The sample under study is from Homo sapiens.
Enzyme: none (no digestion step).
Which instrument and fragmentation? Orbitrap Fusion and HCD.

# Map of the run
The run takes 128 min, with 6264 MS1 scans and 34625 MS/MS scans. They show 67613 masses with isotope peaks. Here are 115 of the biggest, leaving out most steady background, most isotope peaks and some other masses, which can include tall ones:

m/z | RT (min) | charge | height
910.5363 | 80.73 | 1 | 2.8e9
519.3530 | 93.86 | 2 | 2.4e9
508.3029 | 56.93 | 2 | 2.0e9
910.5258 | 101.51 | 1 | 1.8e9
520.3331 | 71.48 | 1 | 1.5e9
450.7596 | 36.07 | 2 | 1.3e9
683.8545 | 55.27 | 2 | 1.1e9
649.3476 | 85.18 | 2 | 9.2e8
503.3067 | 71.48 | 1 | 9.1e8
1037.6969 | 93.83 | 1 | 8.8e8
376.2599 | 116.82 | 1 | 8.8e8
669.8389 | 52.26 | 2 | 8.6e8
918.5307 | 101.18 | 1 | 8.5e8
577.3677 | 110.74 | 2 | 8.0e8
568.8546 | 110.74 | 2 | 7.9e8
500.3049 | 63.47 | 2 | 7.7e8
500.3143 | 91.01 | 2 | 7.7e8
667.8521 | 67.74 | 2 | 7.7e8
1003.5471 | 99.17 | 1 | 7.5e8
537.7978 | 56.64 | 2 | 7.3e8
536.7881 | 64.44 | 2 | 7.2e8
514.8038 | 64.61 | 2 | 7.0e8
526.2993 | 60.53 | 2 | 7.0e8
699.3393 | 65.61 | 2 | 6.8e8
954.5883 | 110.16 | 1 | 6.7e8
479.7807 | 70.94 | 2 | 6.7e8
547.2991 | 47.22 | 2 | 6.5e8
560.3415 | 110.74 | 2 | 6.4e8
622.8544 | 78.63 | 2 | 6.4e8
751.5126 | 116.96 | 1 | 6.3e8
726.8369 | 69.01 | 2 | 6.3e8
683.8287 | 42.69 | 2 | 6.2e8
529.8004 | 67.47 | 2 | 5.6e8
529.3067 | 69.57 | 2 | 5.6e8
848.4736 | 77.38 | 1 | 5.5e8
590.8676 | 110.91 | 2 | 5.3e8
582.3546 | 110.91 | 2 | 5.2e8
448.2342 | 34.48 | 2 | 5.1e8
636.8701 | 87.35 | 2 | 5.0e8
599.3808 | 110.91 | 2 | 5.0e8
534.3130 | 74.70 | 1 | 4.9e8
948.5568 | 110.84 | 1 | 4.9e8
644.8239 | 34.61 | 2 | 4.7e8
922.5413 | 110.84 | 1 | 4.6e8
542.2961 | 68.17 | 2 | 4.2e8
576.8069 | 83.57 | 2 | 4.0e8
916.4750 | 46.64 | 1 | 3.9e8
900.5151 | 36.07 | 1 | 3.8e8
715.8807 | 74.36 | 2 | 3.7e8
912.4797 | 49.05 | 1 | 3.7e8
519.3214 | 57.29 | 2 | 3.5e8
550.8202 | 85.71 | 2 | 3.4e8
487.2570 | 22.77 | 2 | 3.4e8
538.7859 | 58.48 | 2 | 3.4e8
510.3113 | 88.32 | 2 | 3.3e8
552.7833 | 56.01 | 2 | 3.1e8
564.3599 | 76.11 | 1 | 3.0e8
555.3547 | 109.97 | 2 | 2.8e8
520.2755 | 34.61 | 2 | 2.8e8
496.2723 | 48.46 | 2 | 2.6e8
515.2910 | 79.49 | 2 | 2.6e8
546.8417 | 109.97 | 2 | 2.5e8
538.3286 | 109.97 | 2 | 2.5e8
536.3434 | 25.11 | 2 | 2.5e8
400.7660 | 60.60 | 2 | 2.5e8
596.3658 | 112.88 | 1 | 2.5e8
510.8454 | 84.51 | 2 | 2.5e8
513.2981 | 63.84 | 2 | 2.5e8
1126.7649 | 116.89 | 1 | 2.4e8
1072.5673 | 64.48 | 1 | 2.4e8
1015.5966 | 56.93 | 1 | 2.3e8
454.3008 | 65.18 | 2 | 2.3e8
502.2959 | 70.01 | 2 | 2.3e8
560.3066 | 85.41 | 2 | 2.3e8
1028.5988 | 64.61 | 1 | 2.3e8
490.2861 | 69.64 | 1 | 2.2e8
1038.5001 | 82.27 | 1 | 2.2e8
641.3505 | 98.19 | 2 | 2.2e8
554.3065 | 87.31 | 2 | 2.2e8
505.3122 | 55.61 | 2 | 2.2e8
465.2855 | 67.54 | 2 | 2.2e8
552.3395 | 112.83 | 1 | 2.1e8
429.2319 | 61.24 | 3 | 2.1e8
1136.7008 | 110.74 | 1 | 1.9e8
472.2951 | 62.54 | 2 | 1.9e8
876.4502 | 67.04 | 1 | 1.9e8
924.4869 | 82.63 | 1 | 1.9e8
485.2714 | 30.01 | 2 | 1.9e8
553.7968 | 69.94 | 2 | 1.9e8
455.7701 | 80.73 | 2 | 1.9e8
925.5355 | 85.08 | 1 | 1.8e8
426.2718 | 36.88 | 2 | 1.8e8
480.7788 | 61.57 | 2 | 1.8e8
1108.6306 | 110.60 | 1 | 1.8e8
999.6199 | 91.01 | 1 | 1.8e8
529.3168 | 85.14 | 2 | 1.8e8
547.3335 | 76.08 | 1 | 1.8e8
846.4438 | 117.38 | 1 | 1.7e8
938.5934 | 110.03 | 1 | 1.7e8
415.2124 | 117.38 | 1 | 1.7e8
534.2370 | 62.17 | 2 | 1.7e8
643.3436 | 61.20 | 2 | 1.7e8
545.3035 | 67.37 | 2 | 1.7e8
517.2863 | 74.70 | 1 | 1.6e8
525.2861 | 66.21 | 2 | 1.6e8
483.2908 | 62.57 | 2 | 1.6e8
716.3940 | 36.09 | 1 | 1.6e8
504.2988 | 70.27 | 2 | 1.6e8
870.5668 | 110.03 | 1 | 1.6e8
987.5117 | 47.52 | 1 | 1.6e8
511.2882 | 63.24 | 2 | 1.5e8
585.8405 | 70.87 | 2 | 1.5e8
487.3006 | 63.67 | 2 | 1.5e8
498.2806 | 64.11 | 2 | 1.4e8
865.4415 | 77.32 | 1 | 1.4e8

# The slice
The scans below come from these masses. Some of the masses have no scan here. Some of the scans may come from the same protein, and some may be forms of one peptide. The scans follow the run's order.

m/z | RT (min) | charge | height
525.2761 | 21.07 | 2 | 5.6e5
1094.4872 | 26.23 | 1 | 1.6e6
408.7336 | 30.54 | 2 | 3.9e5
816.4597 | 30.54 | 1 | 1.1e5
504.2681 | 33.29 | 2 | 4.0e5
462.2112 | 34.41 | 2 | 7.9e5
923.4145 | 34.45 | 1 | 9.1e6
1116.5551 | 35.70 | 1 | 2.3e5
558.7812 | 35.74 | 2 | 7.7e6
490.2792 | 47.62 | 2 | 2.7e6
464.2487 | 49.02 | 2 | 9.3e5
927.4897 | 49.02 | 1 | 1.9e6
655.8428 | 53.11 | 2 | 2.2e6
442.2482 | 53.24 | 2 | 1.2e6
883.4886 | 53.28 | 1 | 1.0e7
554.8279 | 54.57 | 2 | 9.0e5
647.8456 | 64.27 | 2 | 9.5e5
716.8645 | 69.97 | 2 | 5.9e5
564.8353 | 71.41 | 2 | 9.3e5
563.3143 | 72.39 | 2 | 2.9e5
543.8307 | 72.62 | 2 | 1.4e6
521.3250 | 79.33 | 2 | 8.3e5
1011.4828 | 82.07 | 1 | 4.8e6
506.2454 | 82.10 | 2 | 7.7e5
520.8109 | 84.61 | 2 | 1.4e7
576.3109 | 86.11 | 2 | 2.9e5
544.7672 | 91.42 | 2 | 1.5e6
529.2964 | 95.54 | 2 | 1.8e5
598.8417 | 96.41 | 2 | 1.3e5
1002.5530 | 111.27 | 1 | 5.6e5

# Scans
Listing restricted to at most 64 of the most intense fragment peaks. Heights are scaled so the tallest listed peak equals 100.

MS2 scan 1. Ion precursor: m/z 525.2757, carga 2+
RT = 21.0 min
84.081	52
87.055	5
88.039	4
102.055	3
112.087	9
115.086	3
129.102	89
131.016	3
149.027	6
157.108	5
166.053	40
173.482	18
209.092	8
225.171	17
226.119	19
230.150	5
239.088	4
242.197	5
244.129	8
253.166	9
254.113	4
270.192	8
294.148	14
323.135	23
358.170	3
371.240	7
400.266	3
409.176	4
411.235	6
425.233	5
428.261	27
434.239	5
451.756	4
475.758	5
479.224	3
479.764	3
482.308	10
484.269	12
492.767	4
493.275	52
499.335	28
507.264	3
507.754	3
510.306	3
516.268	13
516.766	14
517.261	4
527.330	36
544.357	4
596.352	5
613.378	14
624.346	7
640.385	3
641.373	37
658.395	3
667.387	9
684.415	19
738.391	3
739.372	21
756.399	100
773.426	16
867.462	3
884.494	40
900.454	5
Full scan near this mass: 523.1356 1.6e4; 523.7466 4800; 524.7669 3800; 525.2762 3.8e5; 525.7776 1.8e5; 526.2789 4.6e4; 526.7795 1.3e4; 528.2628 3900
Assignments:
| m/z | ion |
|---|---|
| 166.053 | y1 +M[Oxidation] |
| 294.148 | y2 +K |
| 409.176 | y3 +D |
| 270.192 | b2 +RL |
| 371.240 | b3 +T |
| 428.261 | b4 +G |
| 527.330 | b5 +V |
| 641.373 | b6 +N |
| 756.399 | b7 +D |
| 884.494 | b8 +K |
| 102.055 | y1-CH4SO |
| 230.150 | y2-CH4SO |
| 253.166 | b2-NH3 |
| 411.235 | b4-NH3 |
| 510.306 | b5-NH3 |
| 624.346 | b6-NH3 |
| 738.391 | b7-H2O |
| 739.372 | b7-NH3 |
| 867.462 | b8-NH3 |
| 434.239 | b8-NH3^2 |
| 242.197 | a2 |
| 400.266 | a4 |
| 499.335 | a5 |
| 613.378 | a6 |
| 493.275 | precursor-CH4SO^2 |
| 516.268 | precursor-H2O^2 |
| 244.129 | internal DK |
| 358.170 | internal NDK |
| 84.081 | imm K-NH3 |
| 87.055 | imm N |
| 88.039 | imm D |
| 112.087 | imm R-NH3 |
| 516.766 | precursor-H2O^2 isotope |
First choice: RLTGVNDKM[Oxidation]
Reliability: 0.99
Protein: Golgi SNAP receptor complex member 1 (GOSR1, O95249)

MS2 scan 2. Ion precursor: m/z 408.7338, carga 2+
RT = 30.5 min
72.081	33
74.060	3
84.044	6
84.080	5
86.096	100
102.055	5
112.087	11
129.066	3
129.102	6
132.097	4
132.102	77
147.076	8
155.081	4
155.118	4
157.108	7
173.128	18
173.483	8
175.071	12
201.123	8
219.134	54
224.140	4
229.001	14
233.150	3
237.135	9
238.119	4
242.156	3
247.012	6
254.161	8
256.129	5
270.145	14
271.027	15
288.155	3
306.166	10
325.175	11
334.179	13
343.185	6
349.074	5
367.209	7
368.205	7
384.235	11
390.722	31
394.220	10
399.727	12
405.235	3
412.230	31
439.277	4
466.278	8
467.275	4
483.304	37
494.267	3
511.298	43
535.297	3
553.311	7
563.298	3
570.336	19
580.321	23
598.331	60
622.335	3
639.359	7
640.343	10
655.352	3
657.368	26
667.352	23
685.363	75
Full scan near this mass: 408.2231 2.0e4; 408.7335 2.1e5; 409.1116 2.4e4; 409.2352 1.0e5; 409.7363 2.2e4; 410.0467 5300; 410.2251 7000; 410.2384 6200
Assignments:
| m/z | ion |
|---|---|
| 132.102 | y1 +L |
| 219.134 | y2 +S |
| 306.166 | y3 +S |
| 405.235 | y4 +V |
| 563.298 | y6 +GT |
| 254.161 | b2 +RP |
| 412.230 | b4 +GT |
| 511.298 | b5 +V |
| 598.331 | b6 +S |
| 685.363 | b7 +S |
| 343.185 | b7^2 |
| 201.123 | y2-H2O |
| 288.155 | y3-H2O |
| 237.135 | b2-NH3 |
| 394.220 | b4-H2O |
| 494.267 | b5-NH3 |
| 580.321 | b6-H2O |
| 667.352 | b7-H2O |
| 334.179 | b7-H2O^2 |
| 384.235 | a4 |
| 483.304 | a5 |
| 570.336 | a6 |
| 657.368 | a7 |
| 399.727 | precursor-H2O^2 |
| 147.076 | internal SS-CO |
| 155.081 | internal PG |
| 175.071 | internal SS |
| 238.119 | internal PGT-H2O |
| 256.129 | internal PGT |
| 72.081 | imm V |
| 74.060 | imm T |
| 86.096 | imm L/I |
| 112.087 | imm R-NH3 |
First choice: RPGTVSSL
Reliability: 0.95
Protein: Protein DEK (DEK, P35659)

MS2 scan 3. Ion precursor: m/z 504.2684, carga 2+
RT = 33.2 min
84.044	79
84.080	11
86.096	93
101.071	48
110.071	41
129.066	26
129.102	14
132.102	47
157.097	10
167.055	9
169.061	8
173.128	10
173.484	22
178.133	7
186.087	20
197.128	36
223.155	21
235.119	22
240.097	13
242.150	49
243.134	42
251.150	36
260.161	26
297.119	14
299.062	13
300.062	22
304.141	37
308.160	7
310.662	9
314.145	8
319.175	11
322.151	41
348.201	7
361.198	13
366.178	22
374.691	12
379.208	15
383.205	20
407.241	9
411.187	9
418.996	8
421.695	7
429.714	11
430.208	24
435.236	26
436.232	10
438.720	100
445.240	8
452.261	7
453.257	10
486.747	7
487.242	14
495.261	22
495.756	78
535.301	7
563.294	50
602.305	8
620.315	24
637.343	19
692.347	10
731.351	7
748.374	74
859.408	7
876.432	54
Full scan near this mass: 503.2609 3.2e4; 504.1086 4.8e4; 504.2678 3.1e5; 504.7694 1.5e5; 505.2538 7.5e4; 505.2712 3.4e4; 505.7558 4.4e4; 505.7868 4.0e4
Assignments:
| m/z | ion |
|---|---|
| 132.102 | y1 +I |
| 260.161 | y2 +Q |
| 445.240 | y4 +GQ |
| 322.151 | b3 +SPH |
| 435.236 | b4 +L |
| 563.294 | b5 +Q |
| 620.315 | b6 +G |
| 310.662 | b6^2 |
| 748.374 | b7 +Q |
| 374.691 | b7^2 |
| 876.432 | b8 +Q |
| 438.720 | b8^2 |
| 242.150 | y2-H2O |
| 243.134 | y2-NH3 |
| 304.141 | b3-H2O |
| 602.305 | b6-H2O |
| 731.351 | b7-NH3 |
| 366.178 | b7-NH3^2 |
| 859.408 | b8-NH3 |
| 429.714 | b8-H2O^2 |
| 430.208 | b8-NH3^2 |
| 157.097 | a2 |
| 407.241 | a4 |
| 535.301 | a5 |
| 495.261 | precursor-H2O^2 |
| 495.756 | precursor-NH3^2 |
| 186.087 | internal QG |
| 223.155 | internal HL-CO |
| 235.119 | internal PH |
| 251.150 | internal HL |
| 314.145 | internal QGQ |
| 348.201 | internal PHL |
| 379.208 | internal HLQ |
| 436.232 | internal HLQG |
| 84.044 | imm Q-NH3 |
| 86.096 | imm L/I |
| 101.071 | imm Q |
| 110.071 | imm H |
First choice: SPHLQGQQI
Reliability: 0.99
Protein: Histone acetyltransferase p300 (EP300, Q09472)

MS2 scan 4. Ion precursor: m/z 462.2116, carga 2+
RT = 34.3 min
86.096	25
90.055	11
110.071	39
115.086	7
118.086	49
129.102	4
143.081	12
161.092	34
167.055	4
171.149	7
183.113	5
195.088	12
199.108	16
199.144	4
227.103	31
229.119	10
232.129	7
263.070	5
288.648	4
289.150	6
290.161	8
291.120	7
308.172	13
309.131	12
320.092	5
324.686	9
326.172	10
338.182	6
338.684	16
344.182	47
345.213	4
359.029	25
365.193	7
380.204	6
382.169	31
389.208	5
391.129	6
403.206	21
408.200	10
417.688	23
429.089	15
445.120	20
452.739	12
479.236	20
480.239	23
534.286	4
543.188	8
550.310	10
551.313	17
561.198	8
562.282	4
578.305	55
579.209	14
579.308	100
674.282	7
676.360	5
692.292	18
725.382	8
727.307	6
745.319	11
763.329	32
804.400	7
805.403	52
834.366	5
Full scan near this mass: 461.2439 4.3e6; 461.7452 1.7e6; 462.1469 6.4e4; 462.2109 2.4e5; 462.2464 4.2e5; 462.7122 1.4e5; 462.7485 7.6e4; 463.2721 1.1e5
Assignments:
| m/z | ion |
|---|---|
| 90.055 | y1 +A |
| 161.092 | y2 +A |
| 232.129 | y3 +A |
| 345.213 | y4 +I |
| 579.209 | b6 |
| 692.292 | b7 +I |
| 763.329 | b8 +A |
| 834.366 | b9 +A |
| 143.081 | y2-H2O |
| 561.198 | b6-H2O |
| 674.282 | b7-H2O |
| 745.319 | b8-H2O |
| 86.096 | imm L/I |
First choice: STM[Oxidation]DGAIAAA
Reliability: 0.85
Next best: ESSMSGLAAA 0.05
Protein: SWI/SNF-related matrix-associated actin-dependent regulator of chromatin subfamily A containing DEAD/H box 1 (SMARCAD1, Q9H4L7)

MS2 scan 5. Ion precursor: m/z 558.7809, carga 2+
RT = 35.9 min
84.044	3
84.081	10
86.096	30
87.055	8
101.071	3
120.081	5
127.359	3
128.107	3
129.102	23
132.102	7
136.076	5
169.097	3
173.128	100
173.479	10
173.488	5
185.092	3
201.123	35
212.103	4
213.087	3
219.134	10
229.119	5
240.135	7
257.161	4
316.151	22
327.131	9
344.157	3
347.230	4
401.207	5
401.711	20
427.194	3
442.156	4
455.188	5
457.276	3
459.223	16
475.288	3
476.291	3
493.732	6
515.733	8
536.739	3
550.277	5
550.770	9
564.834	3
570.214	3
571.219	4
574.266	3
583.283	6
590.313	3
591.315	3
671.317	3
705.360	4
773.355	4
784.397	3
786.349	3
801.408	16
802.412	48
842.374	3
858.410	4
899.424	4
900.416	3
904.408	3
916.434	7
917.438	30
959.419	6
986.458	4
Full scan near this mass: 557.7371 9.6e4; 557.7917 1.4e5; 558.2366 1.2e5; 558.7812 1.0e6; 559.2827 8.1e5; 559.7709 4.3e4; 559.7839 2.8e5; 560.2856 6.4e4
Assignments:
| m/z | ion |
|---|---|
| 132.102 | y1 +L |
| 219.134 | y2 +S |
| 347.230 | y3 +K |
| 475.288 | y4 +Q |
| 590.313 | y5 +D |
| 801.408 | y7 +PN |
| 401.207 | y7^2 |
| 916.434 | y8 +D |
| 201.123 | b2 +SL |
| 316.151 | b3 +D |
| 457.276 | y4-H2O |
| 173.128 | a2 |
| 185.092 | internal DP-CO |
| 212.103 | internal PN |
| 213.087 | internal DP |
| 229.119 | internal LD |
| 257.161 | internal QK |
| 327.131 | internal DPN |
| 442.156 | internal DPND |
| 455.188 | internal PNDQ |
| 583.283 | internal PNDQK |
| 84.044 | imm Q-NH3 |
| 84.081 | imm K-NH3 |
| 86.096 | imm L/I |
| 87.055 | imm N |
| 101.071 | imm Q |
First choice: SLDPNDQKSL
Reliability: 0.99
Protein: Anaphase-promoting complex subunit 7 (ANAPC7, Q9UJX3)

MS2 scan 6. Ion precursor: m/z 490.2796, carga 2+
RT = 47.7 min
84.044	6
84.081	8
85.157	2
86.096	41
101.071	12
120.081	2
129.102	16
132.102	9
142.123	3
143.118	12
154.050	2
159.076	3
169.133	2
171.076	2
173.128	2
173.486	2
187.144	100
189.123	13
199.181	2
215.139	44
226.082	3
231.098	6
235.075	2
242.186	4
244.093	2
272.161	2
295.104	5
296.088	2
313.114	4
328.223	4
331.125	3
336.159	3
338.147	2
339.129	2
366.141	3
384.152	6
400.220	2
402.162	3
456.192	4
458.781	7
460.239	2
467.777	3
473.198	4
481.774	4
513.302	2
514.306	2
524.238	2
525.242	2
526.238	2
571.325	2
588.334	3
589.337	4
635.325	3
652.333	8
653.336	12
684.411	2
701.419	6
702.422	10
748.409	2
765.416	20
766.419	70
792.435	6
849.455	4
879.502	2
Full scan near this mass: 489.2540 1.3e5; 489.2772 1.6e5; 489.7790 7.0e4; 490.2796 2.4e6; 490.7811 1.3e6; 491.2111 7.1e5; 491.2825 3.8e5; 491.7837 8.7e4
Assignments:
| m/z | ion |
|---|---|
| 132.102 | y1 +L |
| 189.123 | y2 +G |
| 336.159 | y3 +M[Oxidation] |
| 524.238 | y5 +TS |
| 652.333 | y6 +K |
| 765.416 | y7 +L |
| 215.139 | b2 +TL |
| 328.223 | b3 +L |
| 272.161 | y3-CH4SO |
| 460.239 | y5-CH4SO |
| 588.334 | y6-CH4SO |
| 701.419 | y7-CH4SO |
| 187.144 | a2 |
| 235.075 | internal SM[Oxidation] |
| 242.186 | internal LK |
| 84.081 | imm K-NH3 |
| 86.096 | imm L/I |
First choice: TLLKTSM[Oxidation]GL
Reliability: 0.99
Protein: SWI/SNF-related matrix-associated actin-dependent regulator of chromatin subfamily A containing DEAD/H box 1 (SMARCAD1, Q9H4L7)

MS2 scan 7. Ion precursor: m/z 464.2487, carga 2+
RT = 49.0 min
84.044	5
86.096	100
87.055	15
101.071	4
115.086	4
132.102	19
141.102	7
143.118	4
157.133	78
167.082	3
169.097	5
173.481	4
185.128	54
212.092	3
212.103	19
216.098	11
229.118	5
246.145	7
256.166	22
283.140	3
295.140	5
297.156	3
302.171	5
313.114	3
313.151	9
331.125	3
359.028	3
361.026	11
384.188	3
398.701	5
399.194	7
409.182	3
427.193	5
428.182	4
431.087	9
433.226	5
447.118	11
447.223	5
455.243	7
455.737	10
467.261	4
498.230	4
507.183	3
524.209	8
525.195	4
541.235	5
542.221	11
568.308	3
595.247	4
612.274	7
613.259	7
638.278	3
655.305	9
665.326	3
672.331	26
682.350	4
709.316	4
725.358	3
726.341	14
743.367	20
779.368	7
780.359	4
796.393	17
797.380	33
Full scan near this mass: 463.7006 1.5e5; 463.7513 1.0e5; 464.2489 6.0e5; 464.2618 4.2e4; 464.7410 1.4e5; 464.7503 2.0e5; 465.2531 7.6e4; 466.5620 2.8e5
Assignments:
| m/z | ion |
|---|---|
| 132.102 | y1 +L |
| 246.145 | y2 +N |
| 672.331 | y6 |
| 743.367 | y7 +A |
| 185.128 | b2 +AI |
| 256.166 | b3 +A |
| 467.261 | b5 +PN |
| 568.308 | b6 +T |
| 682.350 | b7 +N |
| 796.393 | b8 +N |
| 229.118 | y2-NH3 |
| 655.305 | y6-NH3 |
| 725.358 | y7-H2O |
| 726.341 | y7-NH3 |
| 665.326 | b7-NH3 |
| 779.368 | b8-NH3 |
| 157.133 | a2 |
| 455.243 | precursor-H2O^2 |
| 455.737 | precursor-NH3^2 |
| 141.102 | internal AP-CO |
| 169.097 | internal AP |
| 212.103 | internal PN |
| 216.098 | internal NT |
| 283.140 | internal APN |
| 295.140 | internal PNT-H2O |
| 313.151 | internal PNT |
| 384.188 | internal APNT |
| 427.193 | internal PNTN |
| 541.235 | internal PNTNN |
| 86.096 | imm L/I |
| 87.055 | imm N |
First choice: AIAPNTNNL
Reliability: 0.99
Protein: U3 small nucleolar RNA-associated protein 4 homolog (UTP4, Q969X6)

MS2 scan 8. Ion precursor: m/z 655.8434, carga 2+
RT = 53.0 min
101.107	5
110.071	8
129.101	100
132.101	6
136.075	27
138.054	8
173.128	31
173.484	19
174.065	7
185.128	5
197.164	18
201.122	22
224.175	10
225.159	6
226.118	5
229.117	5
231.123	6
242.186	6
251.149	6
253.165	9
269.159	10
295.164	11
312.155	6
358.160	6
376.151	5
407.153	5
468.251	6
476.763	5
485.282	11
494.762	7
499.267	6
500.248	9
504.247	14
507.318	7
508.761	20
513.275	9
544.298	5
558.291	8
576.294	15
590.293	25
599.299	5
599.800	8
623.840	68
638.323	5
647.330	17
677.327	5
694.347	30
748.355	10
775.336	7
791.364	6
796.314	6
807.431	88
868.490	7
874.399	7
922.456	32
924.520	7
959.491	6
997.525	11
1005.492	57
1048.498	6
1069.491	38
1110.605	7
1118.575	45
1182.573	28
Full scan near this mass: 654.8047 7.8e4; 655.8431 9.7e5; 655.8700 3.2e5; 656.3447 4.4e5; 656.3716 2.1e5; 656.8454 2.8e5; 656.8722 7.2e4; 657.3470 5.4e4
Assignments:
| m/z | ion |
|---|---|
| 132.101 | y1 +L |
| 295.164 | y2 +Y |
| 694.347 | y5 +RNE |
| 807.431 | y6 +L |
| 922.456 | y7 +D |
| 1069.491 | y8 +M[Oxidation] |
| 1182.573 | y9 +L |
| 242.186 | b2 +KL |
| 504.247 | b4 +M[Oxidation]D |
| 508.761 | b8^2 |
| 590.293 | b9^2 +Y |
| 677.327 | y5-NH3 |
| 1005.492 | y8-CH4SO |
| 1118.575 | y9-CH4SO |
| 224.175 | b2-H2O |
| 225.159 | b2-NH3 |
| 500.248 | b8-NH3^2 |
| 101.107 | a1 |
| 623.840 | precursor-CH4SO^2 |
| 647.330 | precursor-NH3^2 |
| 376.151 | internal LM[Oxidation]D |
| 407.153 | internal NEY |
| 513.275 | internal LRNE |
| 136.075 | imm Y |
First choice: KLM[Oxidation]DLRNEYL
Reliability: 0.99
Protein: E3 ubiquitin-protein ligase RNF14 (RNF14, Q9UBS8)

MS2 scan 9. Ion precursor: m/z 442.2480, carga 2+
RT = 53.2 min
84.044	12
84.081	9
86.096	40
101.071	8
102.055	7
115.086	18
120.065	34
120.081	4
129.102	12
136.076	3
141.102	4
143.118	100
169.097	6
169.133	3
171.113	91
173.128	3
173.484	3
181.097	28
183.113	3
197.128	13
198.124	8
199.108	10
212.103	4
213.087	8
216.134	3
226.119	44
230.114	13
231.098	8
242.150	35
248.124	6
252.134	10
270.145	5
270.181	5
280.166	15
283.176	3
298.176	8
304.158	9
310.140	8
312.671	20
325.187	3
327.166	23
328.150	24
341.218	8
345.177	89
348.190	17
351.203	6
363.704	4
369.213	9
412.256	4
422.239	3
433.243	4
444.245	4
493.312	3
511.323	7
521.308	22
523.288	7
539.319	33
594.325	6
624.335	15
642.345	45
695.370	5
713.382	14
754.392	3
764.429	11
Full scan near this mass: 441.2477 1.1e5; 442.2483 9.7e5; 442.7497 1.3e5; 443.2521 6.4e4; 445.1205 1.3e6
Assignments:
| m/z | ion |
|---|---|
| 120.065 | y1 +T |
| 248.124 | y2 +Q |
| 345.177 | y3 +P |
| 444.245 | y4 +V |
| 642.345 | y6 +PT |
| 713.382 | y7 +A |
| 171.113 | b2 +GL |
| 242.150 | b3 +A |
| 539.319 | b6 +PTV |
| 764.429 | b8 +PQ |
| 102.055 | y1-H2O |
| 230.114 | y2-H2O |
| 231.098 | y2-NH3 |
| 327.166 | y3-H2O |
| 328.150 | y3-NH3 |
| 624.335 | y6-H2O |
| 695.370 | y7-H2O |
| 422.239 | b5-H2O |
| 521.308 | b6-H2O |
| 143.118 | a2 |
| 511.323 | a6 |
| 433.243 | precursor-H2O^2 |
| 141.102 | internal AP-CO |
| 169.097 | internal AP |
| 169.133 | internal VP-CO |
| 181.097 | internal PT-H2O |
| 197.128 | internal VP |
| 198.124 | internal PQ-CO |
| 199.108 | internal PT |
| 226.119 | internal PQ |
| 252.134 | internal APT-H2O |
| 270.145 | internal APT |
| 280.166 | internal PTV-H2O |
| 298.176 | internal PTV |
| 325.187 | internal VPQ |
| 369.213 | internal APTV |
| 523.288 | internal PTVPQ |
| 84.044 | imm Q-NH3 |
| 86.096 | imm L/I |
| 101.071 | imm Q |
First choice: GLAPTVPQT
Reliability: 0.99
Protein: Myocardin-related transcription factor B (MRTFB, Q9ULH7)

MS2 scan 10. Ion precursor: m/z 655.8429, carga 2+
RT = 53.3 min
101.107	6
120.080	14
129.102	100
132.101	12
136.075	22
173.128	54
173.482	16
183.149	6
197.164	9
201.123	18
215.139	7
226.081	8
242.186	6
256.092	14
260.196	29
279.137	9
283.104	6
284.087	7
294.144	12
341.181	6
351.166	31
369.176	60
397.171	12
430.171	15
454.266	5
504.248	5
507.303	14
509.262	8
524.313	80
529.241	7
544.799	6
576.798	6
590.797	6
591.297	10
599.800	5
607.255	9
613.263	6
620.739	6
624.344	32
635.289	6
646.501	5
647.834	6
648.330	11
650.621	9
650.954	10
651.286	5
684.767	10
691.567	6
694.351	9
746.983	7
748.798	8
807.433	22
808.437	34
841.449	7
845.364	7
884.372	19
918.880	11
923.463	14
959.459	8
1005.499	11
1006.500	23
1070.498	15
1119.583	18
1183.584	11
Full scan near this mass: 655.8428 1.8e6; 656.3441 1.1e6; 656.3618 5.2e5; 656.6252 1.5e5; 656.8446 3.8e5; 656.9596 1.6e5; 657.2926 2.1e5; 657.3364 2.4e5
The same precursor as scan 8 and at about the same time. The peaks in common include scan 8's b2, b4, y1, y5 and y6.
Assignments:
| m/z | ion |
|---|---|
| 132.101 | y1 +L |
| 694.351 | y5 |
| 807.433 | y6 +L |
| 242.186 | b2 +KL |
| 504.248 | b4 +M[Oxidation]D |
| 1005.499 | y8-CH4SO |
| 101.107 | a1 |
| 136.075 | imm Y |
First choice: KLM[Oxidation]DLRNEYL
Reliability: 0.90
Protein: E3 ubiquitin-protein ligase RNF14 (RNF14, Q9UBS8)

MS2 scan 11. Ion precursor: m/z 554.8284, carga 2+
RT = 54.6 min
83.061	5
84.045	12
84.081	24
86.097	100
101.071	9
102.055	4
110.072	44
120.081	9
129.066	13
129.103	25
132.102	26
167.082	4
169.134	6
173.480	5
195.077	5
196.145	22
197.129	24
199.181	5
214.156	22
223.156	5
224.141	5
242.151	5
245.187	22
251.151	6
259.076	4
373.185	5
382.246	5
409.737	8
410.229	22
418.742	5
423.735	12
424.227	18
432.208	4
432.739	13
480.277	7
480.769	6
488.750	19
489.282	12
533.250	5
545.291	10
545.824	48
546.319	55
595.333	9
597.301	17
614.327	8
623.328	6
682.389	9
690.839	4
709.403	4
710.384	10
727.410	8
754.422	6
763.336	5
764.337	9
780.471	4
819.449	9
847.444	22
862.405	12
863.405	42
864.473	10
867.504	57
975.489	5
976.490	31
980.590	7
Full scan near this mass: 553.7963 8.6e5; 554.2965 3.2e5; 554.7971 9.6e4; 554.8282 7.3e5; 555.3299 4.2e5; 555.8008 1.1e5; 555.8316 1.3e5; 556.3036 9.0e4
Assignments:
| m/z | ion |
|---|---|
| 132.102 | y1 +I |
| 245.187 | y2 +L |
| 382.246 | y3 +H |
| 780.471 | y6 +ERI |
| 867.504 | y7 +S |
| 980.590 | y8 +I |
| 242.151 | b2 +QI |
| 614.327 | b5 +SER |
| 727.410 | b6 +I |
| 864.473 | b7 +H |
| 432.739 | b7^2 |
| 489.282 | b8^2 +L |
| 224.141 | b2-H2O |
| 597.301 | b5-NH3 |
| 709.403 | b6-H2O |
| 710.384 | b6-NH3 |
| 847.444 | b7-NH3 |
| 423.735 | b7-H2O^2 |
| 424.227 | b7-NH3^2 |
| 480.277 | b8-H2O^2 |
| 480.769 | b8-NH3^2 |
| 101.071 | a1 |
| 214.156 | a2 |
| 545.824 | precursor-H2O^2 |
| 546.319 | precursor-NH3^2 |
| 223.156 | internal IH-CO |
| 251.151 | internal IH |
| 373.185 | internal SER |
| 84.045 | imm E-H2O |
| 86.097 | imm L/I |
| 102.055 | imm E |
| 110.072 | imm H |
First choice: QISERIHLI
Reliability: 0.99
Protein: SWI/SNF-related matrix-associated actin-dependent regulator of chromatin subfamily A containing DEAD/H box 1 (SMARCAD1, Q9H4L7)

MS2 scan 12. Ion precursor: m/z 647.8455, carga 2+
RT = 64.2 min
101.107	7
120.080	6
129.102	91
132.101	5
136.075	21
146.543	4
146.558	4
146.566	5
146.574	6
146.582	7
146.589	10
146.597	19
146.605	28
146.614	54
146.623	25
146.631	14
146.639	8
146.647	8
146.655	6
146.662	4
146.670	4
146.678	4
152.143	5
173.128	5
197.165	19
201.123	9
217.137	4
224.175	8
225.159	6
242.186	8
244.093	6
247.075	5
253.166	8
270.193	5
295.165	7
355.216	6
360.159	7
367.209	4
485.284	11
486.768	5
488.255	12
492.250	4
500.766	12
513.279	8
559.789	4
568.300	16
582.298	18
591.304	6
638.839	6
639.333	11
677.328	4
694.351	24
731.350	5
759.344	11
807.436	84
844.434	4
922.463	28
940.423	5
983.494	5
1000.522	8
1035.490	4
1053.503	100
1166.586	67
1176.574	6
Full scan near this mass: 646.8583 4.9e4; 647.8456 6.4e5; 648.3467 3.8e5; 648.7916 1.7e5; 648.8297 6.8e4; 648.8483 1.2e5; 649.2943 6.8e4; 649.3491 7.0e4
Against scan 10, this peptide measures about 15.99 Da lighter. Shared peaks include that scan's b2, y1, y5 and y6. Shifted by that mass: scan 10's b4 to 488.255.
Assignments:
| m/z | ion |
|---|---|
| 132.101 | y1 +L |
| 295.165 | y2 +Y |
| 694.351 | y5 +RNE |
| 807.436 | y6 +L |
| 922.463 | y7 +D |
| 1053.503 | y8 +M |
| 1166.586 | y9 +L |
| 242.186 | b2 +KL |
| 488.255 | b4 +MD |
| 1000.522 | b8 |
| 500.766 | b8^2 |
| 582.298 | b9^2 +Y |
| 677.328 | y5-NH3 |
| 1035.490 | y8-H2O |
| 224.175 | b2-H2O |
| 225.159 | b2-NH3 |
| 355.216 | b3-H2O |
| 983.494 | b8-NH3 |
| 492.250 | b8-NH3^2 |
| 101.107 | a1 |
| 638.839 | precursor-H2O^2 |
| 639.333 | precursor-NH3^2 |
| 244.093 | internal NE |
| 247.075 | internal MD |
| 270.193 | internal LR |
| 360.159 | internal LMD |
| 513.279 | internal LRNE |
| 136.075 | imm Y |
First choice: KLMDLRNEYL
Reliability: 0.99
Protein: E3 ubiquitin-protein ligase RNF14 (RNF14, Q9UBS8)

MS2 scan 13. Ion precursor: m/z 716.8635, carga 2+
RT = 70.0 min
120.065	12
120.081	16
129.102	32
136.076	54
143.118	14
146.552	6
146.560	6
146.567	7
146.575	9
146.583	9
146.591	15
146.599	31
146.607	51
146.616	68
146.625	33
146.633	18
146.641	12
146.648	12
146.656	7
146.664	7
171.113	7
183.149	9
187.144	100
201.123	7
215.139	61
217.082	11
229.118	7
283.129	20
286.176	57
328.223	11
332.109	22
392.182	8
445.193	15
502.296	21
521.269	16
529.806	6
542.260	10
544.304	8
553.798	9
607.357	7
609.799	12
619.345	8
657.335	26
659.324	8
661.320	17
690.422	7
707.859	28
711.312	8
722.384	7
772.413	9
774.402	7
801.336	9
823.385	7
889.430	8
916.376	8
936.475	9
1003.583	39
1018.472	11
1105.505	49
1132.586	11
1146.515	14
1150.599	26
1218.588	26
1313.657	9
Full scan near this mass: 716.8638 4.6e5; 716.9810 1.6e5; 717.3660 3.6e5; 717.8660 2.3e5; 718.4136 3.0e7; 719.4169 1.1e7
Assignments:
| m/z | ion |
|---|---|
| 120.065 | y1 +T |
| 283.129 | y2 +Y |
| 661.320 | y5 +KSY |
| 774.402 | y6 +I |
| 889.430 | y7 +D |
| 1018.472 | y8 +E |
| 1105.505 | y9 +S |
| 1218.588 | y10 +I |
| 609.799 | y10^2 |
| 215.139 | b2 +TL |
| 328.223 | b3 +I |
| 659.324 | b6 +SED |
| 772.413 | b7 +I |
| 1150.599 | b10 +KSY |
| 1313.657 | b11 +Y |
| 657.335 | b11^2 |
| 1132.586 | b10-H2O |
| 187.144 | a2 |
| 707.859 | precursor-H2O^2 |
| 201.123 | internal IS |
| 217.082 | internal SE |
| 229.118 | internal DI |
| 332.109 | internal SED |
| 445.193 | internal ISED |
| 542.260 | internal KSYY |
| 136.076 | imm Y |
First choice: TLISEDIKSYYT
Reliability: 0.99
Protein: Tyrosine-protein phosphatase non-receptor type 1 (PTPN1, P18031)

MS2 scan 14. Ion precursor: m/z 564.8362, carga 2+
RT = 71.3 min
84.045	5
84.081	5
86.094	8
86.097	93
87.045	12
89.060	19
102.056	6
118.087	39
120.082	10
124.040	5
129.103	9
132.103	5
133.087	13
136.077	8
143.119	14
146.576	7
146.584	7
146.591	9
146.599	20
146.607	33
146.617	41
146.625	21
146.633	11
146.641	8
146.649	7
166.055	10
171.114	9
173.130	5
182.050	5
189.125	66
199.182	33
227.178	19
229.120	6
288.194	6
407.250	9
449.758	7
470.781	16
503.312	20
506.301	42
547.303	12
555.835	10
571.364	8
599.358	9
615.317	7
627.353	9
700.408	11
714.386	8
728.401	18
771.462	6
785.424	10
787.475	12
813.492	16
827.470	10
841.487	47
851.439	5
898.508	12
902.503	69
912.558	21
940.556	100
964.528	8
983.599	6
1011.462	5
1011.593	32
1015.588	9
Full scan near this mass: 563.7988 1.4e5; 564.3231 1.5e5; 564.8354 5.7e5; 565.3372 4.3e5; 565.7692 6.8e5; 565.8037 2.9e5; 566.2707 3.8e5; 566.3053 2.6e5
Assignments:
| m/z | ion |
|---|---|
| 118.087 | y1 +V |
| 189.125 | y2 +A |
| 288.194 | y3 +V |
| 787.475 | y7 |
| 902.503 | y8 +D |
| 1015.588 | y9 +L |
| 227.178 | b2 +LL |
| 627.353 | b5 +DER |
| 728.401 | b6 +T |
| 841.487 | b7 +L |
| 940.556 | b8 +V |
| 470.781 | b8^2 |
| 1011.593 | b9 +A |
| 506.301 | b9^2 |
| 171.114 | y2-H2O |
| 199.182 | a2 |
| 599.358 | a5 |
| 700.408 | a6 |
| 813.492 | a7 |
| 912.558 | a8 |
| 983.599 | a9 |
| 555.835 | precursor-H2O^2 |
| 229.120 | internal LD |
| 84.045 | imm E-H2O |
| 86.097 | imm L/I |
| 102.056 | imm E |
First choice: LLDERTLVAV
Reliability: 0.99
Protein: U3 small nucleolar RNA-associated protein 4 homolog (UTP4, Q969X6)

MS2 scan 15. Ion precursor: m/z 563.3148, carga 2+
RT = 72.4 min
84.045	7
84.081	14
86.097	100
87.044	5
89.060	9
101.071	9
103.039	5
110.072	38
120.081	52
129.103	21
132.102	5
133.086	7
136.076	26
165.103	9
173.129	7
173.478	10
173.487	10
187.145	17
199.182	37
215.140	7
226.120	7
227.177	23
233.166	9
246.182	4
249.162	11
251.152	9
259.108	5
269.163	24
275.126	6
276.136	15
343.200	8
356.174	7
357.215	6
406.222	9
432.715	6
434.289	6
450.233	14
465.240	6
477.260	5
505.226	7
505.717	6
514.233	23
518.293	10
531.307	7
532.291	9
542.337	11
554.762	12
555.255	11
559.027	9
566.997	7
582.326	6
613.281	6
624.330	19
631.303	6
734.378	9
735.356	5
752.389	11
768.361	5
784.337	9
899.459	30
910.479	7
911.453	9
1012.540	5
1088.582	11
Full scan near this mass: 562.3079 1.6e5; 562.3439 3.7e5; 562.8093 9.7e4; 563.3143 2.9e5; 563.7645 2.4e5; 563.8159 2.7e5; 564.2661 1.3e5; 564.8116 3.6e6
Assignments:
| m/z | ion |
|---|---|
| 132.102 | y1 +L |
| 269.163 | y2 +H |
| 406.222 | y3 +H |
| 477.260 | y4 +A |
| 624.330 | y5 +F |
| 752.389 | y6 +Q |
| 899.459 | y7 +F |
| 450.233 | y7^2 |
| 1012.540 | y8 +L |
| 227.177 | b2 +LL |
| 251.152 | y2-H2O |
| 735.356 | y6-NH3 |
| 199.182 | a2 |
| 275.126 | internal HH |
| 276.136 | internal FQ |
| 356.174 | internal FAH |
| 84.045 | imm Q-NH3 |
| 86.097 | imm L/I |
| 101.071 | imm Q |
| 110.072 | imm H |
| 120.081 | imm F |
First choice: LLFQFAHHL
Reliability: 0.99
Protein: U3 small nucleolar RNA-associated protein 4 homolog (UTP4, Q969X6)

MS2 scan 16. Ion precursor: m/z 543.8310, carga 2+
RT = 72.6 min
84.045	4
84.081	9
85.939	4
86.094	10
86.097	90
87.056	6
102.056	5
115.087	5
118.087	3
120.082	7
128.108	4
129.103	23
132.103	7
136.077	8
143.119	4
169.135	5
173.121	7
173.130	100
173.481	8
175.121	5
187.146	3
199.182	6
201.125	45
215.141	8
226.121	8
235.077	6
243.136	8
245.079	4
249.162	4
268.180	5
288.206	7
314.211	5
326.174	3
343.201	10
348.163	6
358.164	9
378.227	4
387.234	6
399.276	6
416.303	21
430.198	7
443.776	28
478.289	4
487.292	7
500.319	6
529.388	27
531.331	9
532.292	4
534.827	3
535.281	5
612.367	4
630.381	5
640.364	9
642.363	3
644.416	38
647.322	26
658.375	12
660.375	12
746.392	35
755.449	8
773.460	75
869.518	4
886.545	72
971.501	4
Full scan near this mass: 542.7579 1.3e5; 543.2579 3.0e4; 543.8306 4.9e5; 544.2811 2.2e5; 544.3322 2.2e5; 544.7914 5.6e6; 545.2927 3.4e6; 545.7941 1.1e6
Assignments:
| m/z | ion |
|---|---|
| 132.103 | y1 +L |
| 288.206 | y2 +R |
| 416.303 | y3 +K |
| 529.388 | y4 +I |
| 644.416 | y5 +D |
| 773.460 | y6 +E |
| 387.234 | y6^2 |
| 886.545 | y7 +L |
| 443.776 | y7^2 |
| 500.319 | y8^2 +L |
| 201.125 | b2 +SL |
| 314.211 | b3 +L |
| 478.289 | b8^2 |
| 399.276 | y3-NH3 |
| 755.449 | y6-H2O |
| 378.227 | y6-H2O^2 |
| 869.518 | y7-NH3 |
| 173.130 | a2 |
| 534.827 | precursor-H2O^2 |
| 215.141 | internal LE-CO |
| 243.136 | internal LE |
| 245.079 | internal ED |
| 358.164 | internal LED |
| 84.045 | imm E-H2O |
| 84.081 | imm K-NH3 |
| 86.097 | imm L/I |
| 102.056 | imm E |
First choice: SLLEDIKRL
Reliability: 0.99
Protein: Centrosomal protein of 162 kDa (CEP162, Q5TB80)
Probably co-isolated: RLFDDVPQV, 2+, precursor 544.79. Ions: y1 118.087, y3 343.201, b4 532.292, b5 647.322, b6 746.392, b8 971.501

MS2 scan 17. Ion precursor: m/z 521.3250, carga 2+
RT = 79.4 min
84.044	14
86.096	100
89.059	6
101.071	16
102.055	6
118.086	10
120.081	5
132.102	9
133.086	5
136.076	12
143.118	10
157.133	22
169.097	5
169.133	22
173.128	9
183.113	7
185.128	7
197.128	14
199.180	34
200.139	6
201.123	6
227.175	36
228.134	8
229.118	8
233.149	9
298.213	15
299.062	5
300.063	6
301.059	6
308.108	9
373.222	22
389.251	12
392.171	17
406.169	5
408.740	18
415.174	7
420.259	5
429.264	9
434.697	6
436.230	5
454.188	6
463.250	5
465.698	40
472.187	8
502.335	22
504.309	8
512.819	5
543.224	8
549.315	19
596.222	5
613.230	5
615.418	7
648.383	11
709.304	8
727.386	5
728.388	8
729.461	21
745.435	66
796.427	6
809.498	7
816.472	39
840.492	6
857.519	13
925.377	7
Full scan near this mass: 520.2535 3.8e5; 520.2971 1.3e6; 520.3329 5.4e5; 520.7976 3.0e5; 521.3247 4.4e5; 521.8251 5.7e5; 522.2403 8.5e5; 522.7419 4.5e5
Assignments:
| m/z | ion |
|---|---|
| 132.102 | y1 +L |
| 233.149 | y2 +T |
| 389.251 | y3 +R |
| 502.335 | y4 +L |
| 615.418 | y5 +L |
| 729.461 | y6 +N |
| 857.519 | y7 +Q |
| 429.264 | y7^2 |
| 185.128 | b2 +AL |
| 809.498 | b7 |
| 840.492 | y7-NH3 |
| 420.259 | y7-H2O^2 |
| 157.133 | a2 |
| 84.044 | imm Q-NH3 |
| 86.096 | imm L/I |
| 101.071 | imm Q |
First choice: ALQNLLRTL
Reliability: 0.99
Protein: Histone acetyltransferase p300 (EP300, Q09472)

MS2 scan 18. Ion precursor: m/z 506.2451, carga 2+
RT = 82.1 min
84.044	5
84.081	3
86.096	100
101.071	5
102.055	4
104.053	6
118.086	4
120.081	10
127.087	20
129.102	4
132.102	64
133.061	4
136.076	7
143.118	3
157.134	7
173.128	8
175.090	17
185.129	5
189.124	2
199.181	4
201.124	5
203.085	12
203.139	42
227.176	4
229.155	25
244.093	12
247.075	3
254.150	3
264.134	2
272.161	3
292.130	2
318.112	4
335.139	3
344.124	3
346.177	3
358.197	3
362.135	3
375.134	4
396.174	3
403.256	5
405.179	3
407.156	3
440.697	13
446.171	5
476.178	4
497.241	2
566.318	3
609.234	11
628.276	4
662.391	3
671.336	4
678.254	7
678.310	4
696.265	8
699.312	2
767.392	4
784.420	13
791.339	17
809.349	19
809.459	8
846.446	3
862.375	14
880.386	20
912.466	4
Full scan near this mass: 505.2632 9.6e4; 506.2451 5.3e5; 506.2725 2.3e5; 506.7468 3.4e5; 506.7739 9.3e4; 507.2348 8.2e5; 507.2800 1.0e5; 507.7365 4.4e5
Assignments:
| m/z | ion |
|---|---|
| 132.102 | y1 +L |
| 203.139 | y2 +A |
| 403.256 | y4 +SI |
| 566.318 | y5 +Y |
| 203.085 | b2 +AM |
| 318.112 | b3 +D |
| 446.171 | b4 +Q |
| 609.234 | b5 +Y |
| 696.265 | b6 +S |
| 809.349 | b7 +I |
| 880.386 | b8 +A |
| 185.129 | y2-H2O |
| 678.254 | b6-H2O |
| 791.339 | b7-H2O |
| 862.375 | b8-H2O |
| 175.090 | a2 |
| 497.241 | precursor-H2O^2 |
| 173.128 | internal SI-CO |
| 201.124 | internal SI |
| 244.093 | internal DQ |
| 247.075 | internal MD |
| 254.150 | internal SIA-H2O |
| 264.134 | internal QY-CO |
| 272.161 | internal SIA |
| 292.130 | internal QY |
| 375.134 | internal MDQ |
| 407.156 | internal DQY |
| 84.044 | imm Q-NH3 |
| 86.096 | imm L/I |
| 101.071 | imm Q |
| 104.053 | imm M |
| 136.076 | imm Y |
First choice: AMDQYSIAL
Reliability: 0.99
Protein: Anaphase-promoting complex subunit 7 (ANAPC7, Q9UJX3)

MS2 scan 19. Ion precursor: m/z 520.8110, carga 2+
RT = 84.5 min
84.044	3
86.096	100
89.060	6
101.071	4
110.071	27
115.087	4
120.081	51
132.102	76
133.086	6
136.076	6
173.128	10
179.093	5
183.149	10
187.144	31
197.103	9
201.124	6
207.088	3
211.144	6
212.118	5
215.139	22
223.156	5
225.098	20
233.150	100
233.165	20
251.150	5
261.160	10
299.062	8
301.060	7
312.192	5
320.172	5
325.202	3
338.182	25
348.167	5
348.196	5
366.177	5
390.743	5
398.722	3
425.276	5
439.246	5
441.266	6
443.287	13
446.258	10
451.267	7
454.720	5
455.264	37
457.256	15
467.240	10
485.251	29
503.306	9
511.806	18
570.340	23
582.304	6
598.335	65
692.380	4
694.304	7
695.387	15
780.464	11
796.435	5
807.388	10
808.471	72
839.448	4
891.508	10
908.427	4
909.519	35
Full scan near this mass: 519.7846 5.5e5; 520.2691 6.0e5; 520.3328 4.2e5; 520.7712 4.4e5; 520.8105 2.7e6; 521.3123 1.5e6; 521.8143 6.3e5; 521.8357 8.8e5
Assignments:
| m/z | ion |
|---|---|
| 132.102 | y1 +L |
| 443.287 | y4 +PTL |
| 225.098 | b2 +HS |
| 338.182 | b3 +L |
| 485.251 | b4 +F |
| 598.335 | b5 +L |
| 695.387 | b6 +P |
| 348.196 | b6^2 |
| 796.435 | b7 +T |
| 398.722 | b7^2 |
| 909.519 | b8 +L |
| 455.264 | b8^2 |
| 425.276 | y4-H2O |
| 207.088 | b2-H2O |
| 320.172 | b3-H2O |
| 467.240 | b4-H2O |
| 891.508 | b8-H2O |
| 446.258 | b8-H2O^2 |
| 197.103 | a2 |
| 457.256 | a4 |
| 570.340 | a5 |
| 511.806 | precursor-H2O^2 |
| 173.128 | internal SL-CO |
| 183.149 | internal LP-CO |
| 187.144 | internal TL-CO |
| 201.124 | internal SL |
| 211.144 | internal LP |
| 215.139 | internal TL |
| 233.165 | internal LF-CO |
| 261.160 | internal LF |
| 312.192 | internal LPT |
| 86.096 | imm L/I |
| 110.071 | imm H |
| 120.081 | imm F |
First choice: HSLFLPTLL
Reliability: 0.85
Next best: FLSHIPITL 0.05

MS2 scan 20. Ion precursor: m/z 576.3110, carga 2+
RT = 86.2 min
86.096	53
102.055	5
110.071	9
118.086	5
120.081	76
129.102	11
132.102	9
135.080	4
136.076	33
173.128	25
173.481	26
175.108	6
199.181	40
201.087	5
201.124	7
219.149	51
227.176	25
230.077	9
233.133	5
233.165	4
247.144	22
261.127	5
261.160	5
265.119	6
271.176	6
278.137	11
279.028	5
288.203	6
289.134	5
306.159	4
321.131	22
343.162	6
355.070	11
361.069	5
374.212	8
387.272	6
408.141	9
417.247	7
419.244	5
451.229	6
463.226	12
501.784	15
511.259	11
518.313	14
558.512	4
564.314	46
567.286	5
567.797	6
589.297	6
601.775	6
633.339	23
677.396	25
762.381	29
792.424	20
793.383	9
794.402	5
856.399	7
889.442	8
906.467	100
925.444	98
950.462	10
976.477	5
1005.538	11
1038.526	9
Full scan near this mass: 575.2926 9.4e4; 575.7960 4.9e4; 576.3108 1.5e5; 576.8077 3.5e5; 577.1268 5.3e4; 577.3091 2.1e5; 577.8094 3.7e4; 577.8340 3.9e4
Assignments:
| m/z | ion |
|---|---|
| 306.159 | y2 +RM |
| 419.244 | y3 +L |
| 518.313 | y4 +V |
| 633.339 | y5 +D |
| 762.381 | y6 +E |
| 925.444 | y7 +Y |
| 463.226 | y7^2 |
| 1038.526 | y8 +L |
| 227.176 | b2 +LL |
| 501.784 | b8^2 |
| 289.134 | y2-NH3 |
| 511.259 | y8-NH3^2 |
| 199.181 | a2 |
| 567.797 | precursor-NH3^2 |
| 408.141 | internal YED |
| 86.096 | imm L/I |
| 102.055 | imm E |
| 136.076 | imm Y |
First choice: LLYEDVLRM
Reliability: 0.99
Protein: Ankyrin repeat and SOCS box protein 3 (ASB3, Q9Y575)
Probably co-isolated: FVNDIFERI, 2+, precursor 576.81. Ions: y1 132.102, b2 247.144, y2 288.203, y3 417.247, y4 564.314, b5 589.297, y5 677.396, y6 792.424, y7 906.467, y8 1005.538

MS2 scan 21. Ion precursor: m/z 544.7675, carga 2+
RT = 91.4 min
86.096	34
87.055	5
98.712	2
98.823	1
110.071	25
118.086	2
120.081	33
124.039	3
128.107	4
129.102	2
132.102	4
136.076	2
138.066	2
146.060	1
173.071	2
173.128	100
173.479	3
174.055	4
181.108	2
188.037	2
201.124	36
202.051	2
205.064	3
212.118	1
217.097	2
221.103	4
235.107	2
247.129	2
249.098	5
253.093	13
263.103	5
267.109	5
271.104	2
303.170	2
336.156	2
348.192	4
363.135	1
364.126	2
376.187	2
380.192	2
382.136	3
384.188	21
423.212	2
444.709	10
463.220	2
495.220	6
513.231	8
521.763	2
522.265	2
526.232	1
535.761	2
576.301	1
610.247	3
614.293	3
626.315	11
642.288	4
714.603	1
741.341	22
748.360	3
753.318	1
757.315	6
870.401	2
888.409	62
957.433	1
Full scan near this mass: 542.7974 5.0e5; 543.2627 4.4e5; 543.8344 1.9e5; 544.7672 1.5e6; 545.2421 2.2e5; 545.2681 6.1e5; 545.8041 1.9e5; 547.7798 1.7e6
Assignments:
| m/z | ion |
|---|---|
| 132.102 | y1 +L |
| 247.129 | y2 +D |
| 384.188 | y3 +H |
| 513.231 | y4 +E |
| 626.315 | y5 +L |
| 741.341 | y6 +D |
| 888.409 | y7 +F |
| 444.709 | y7^2 |
| 201.124 | b2 +SL |
| 348.192 | b3 +F |
| 463.220 | b4 +D |
| 576.301 | b5 +L |
| 957.433 | b8 +EHD |
| 495.220 | y4-H2O |
| 870.401 | y7-H2O |
| 173.128 | a2 |
| 535.761 | precursor-H2O^2 |
| 235.107 | internal FD-CO |
| 249.098 | internal EH-H2O |
| 253.093 | internal HD |
| 263.103 | internal FD |
| 267.109 | internal EH |
| 364.126 | internal EHD-H2O |
| 376.187 | internal LFD |
| 380.192 | internal LEH |
| 382.136 | internal EHD |
| 86.096 | imm L/I |
| 110.071 | imm H |
| 120.081 | imm F |
First choice: SLFDLEHDL
Reliability: 0.99
Protein: Histone acetyltransferase p300 (EP300, Q09472)

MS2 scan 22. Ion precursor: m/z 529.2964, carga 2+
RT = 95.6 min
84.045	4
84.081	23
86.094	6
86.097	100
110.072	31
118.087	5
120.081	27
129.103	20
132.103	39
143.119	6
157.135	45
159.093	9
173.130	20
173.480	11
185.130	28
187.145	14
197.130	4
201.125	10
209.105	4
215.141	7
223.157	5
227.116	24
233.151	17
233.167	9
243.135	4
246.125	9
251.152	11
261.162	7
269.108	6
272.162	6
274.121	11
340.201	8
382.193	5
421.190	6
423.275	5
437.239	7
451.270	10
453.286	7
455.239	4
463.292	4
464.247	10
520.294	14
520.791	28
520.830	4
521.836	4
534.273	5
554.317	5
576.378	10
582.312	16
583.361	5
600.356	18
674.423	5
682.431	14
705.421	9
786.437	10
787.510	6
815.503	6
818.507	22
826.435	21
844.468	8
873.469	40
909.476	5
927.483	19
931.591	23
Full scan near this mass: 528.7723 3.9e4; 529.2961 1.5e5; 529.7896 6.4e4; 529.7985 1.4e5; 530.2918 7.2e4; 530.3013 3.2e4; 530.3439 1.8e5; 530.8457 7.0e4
Assignments:
| m/z | ion |
|---|---|
| 227.116 | y2 +HA |
| 340.201 | y3 +L |
| 453.286 | y4 +I |
| 600.356 | y5 +F |
| 786.437 | y6 +W |
| 873.469 | y7 +S |
| 437.239 | y7^2 |
| 185.130 | b2 +AL |
| 272.162 | b3 +S |
| 209.105 | y2-H2O |
| 157.135 | a2 |
| 520.294 | precursor-H2O^2 |
| 520.791 | precursor-NH3^2 |
| 223.157 | internal LH-CO |
| 233.167 | internal FI-CO |
| 246.125 | internal SW-CO |
| 251.152 | internal LH |
| 261.162 | internal FI |
| 274.121 | internal SW |
| 421.190 | internal SWF |
| 534.273 | internal LSWF |
| 86.097 | imm L/I |
| 110.072 | imm H |
| 120.081 | imm F |
| 159.093 | imm W |
First choice: ALSWFILHA
Reliability: 0.99
Protein: Solute carrier family 35 member F2 (SLC35F2, Q8IXU6)
Probably co-isolated: SLLHMPFTI, 2+, precursor 529.79. Ions: y1 132.103, b2 201.125, y2 233.151, b4 451.270, b5 582.312, b7 826.435, b8 927.483

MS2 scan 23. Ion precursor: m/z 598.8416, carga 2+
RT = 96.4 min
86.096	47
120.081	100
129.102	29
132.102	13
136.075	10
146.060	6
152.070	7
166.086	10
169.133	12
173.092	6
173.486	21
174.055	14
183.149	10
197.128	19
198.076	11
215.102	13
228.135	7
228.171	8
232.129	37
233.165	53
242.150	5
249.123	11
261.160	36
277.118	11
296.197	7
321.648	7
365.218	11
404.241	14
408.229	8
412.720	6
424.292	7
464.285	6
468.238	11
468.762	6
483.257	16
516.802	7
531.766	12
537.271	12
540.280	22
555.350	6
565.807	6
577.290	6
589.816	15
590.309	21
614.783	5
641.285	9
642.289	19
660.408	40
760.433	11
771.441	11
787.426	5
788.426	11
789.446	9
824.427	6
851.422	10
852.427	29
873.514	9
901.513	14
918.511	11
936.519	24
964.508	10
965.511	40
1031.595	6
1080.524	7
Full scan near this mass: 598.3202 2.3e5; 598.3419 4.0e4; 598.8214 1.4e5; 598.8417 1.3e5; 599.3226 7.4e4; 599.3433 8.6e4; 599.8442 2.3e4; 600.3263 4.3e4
Assignments:
| m/z | ion |
|---|---|
| 166.086 | y1 +F |
| 365.218 | y3 +KA |
| 464.285 | y4 +V |
| 660.408 | y6 +PV |
| 789.446 | y7 +E |
| 936.519 | y8 +F |
| 468.762 | y8^2 |
| 261.160 | b2 +FL |
| 408.229 | b3 +F |
| 537.271 | b4 +E |
| 1031.595 | b9 |
| 771.441 | y7-H2O |
| 918.511 | y8-H2O |
| 233.165 | a2 |
| 169.133 | internal PV-CO |
| 197.128 | internal PV |
| 228.171 | internal VK |
| 249.123 | internal FE-CO |
| 277.118 | internal FE |
| 296.197 | internal PVV |
| 424.292 | internal PVVK |
| 86.096 | imm L/I |
| 120.081 | imm F |
First choice: FLFEPVVKAF
Reliability: 0.99
Protein: Serine/threonine-protein phosphatase 4 regulatory subunit 3A (PPP4R3A, Q6IN85)

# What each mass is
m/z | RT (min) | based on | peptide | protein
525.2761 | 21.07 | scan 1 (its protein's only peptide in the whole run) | RLTGVNDKM[Oxidation] | GOSR1 (rests on one peptide)
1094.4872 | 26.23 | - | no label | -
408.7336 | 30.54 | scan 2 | RPGTVSSL | DEK
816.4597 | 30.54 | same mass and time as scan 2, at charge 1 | RPGTVSSL | DEK
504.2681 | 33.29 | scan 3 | SPHLQGQQI | EP300
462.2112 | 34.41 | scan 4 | STM[Oxidation]DGAIAAA | SMARCAD1
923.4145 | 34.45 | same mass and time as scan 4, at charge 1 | STM[Oxidation]DGAIAAA | SMARCAD1
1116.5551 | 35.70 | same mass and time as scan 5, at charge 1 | SLDPNDQKSL | ANAPC7
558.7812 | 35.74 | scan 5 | SLDPNDQKSL | ANAPC7
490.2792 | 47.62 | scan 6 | TLLKTSM[Oxidation]GL | SMARCAD1
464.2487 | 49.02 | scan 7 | AIAPNTNNL | UTP4
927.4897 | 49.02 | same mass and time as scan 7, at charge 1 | AIAPNTNNL | UTP4
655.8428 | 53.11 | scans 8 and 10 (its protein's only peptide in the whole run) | KLM[Oxidation]DLRNEYL | RNF14 (rests on one peptide)
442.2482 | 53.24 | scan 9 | GLAPTVPQT | MRTFB
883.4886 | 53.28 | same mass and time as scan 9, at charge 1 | GLAPTVPQT | MRTFB
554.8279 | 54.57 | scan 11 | QISERIHLI | SMARCAD1
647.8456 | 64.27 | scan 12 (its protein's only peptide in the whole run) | KLMDLRNEYL | RNF14 (rests on one peptide)
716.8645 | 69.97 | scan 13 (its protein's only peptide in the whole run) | TLISEDIKSYYT | PTPN1 (rests on one peptide)
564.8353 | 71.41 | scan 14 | LLDERTLVAV | UTP4
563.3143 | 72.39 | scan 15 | LLFQFAHHL | UTP4
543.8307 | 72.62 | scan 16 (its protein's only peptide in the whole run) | SLLEDIKRL | CEP162 (rests on one peptide)
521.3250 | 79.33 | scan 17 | ALQNLLRTL | EP300
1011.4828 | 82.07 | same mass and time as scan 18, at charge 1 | AMDQYSIAL | ANAPC7
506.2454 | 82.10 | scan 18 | AMDQYSIAL | ANAPC7
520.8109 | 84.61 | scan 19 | HSLFLPTLL | -
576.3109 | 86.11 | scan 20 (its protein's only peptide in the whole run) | LLYEDVLRM | ASB3 (rests on one peptide)
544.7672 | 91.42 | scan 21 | SLFDLEHDL | EP300
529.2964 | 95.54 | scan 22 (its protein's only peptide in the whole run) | ALSWFILHA | SLC35F2 (rests on one peptide)
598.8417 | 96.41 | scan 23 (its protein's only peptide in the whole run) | FLFEPVVKAF | PPP4R3A (rests on one peptide)
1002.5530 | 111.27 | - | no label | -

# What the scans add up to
- Scans 3, 17 and 21: 3 peptides of Histone acetyltransferase p300 (EP300, Q09472). These scans cover residues 35-43, 2050-2058 and 2291-2299 of its 2414 residues.
- Scans 4, 6 and 11: 3 peptides of SWI/SNF-related matrix-associated actin-dependent regulator of chromatin subfamily A containing DEAD/H box 1 (SMARCAD1, Q9H4L7). These scans cover residues 185-194, 905-913 and 1018-1026 of its 1026 residues.
- Scans 5 and 18: 2 peptides of Anaphase-promoting complex subunit 7 (ANAPC7, Q9UJX3). These scans cover residues 494-512 of its 565 residues.
- Scans 7, 14 and 15: 3 peptides of U3 small nucleolar RNA-associated protein 4 homolog (UTP4, Q969X6). These scans cover residues 347-355, 533-541 and 655-664 of its 686 residues.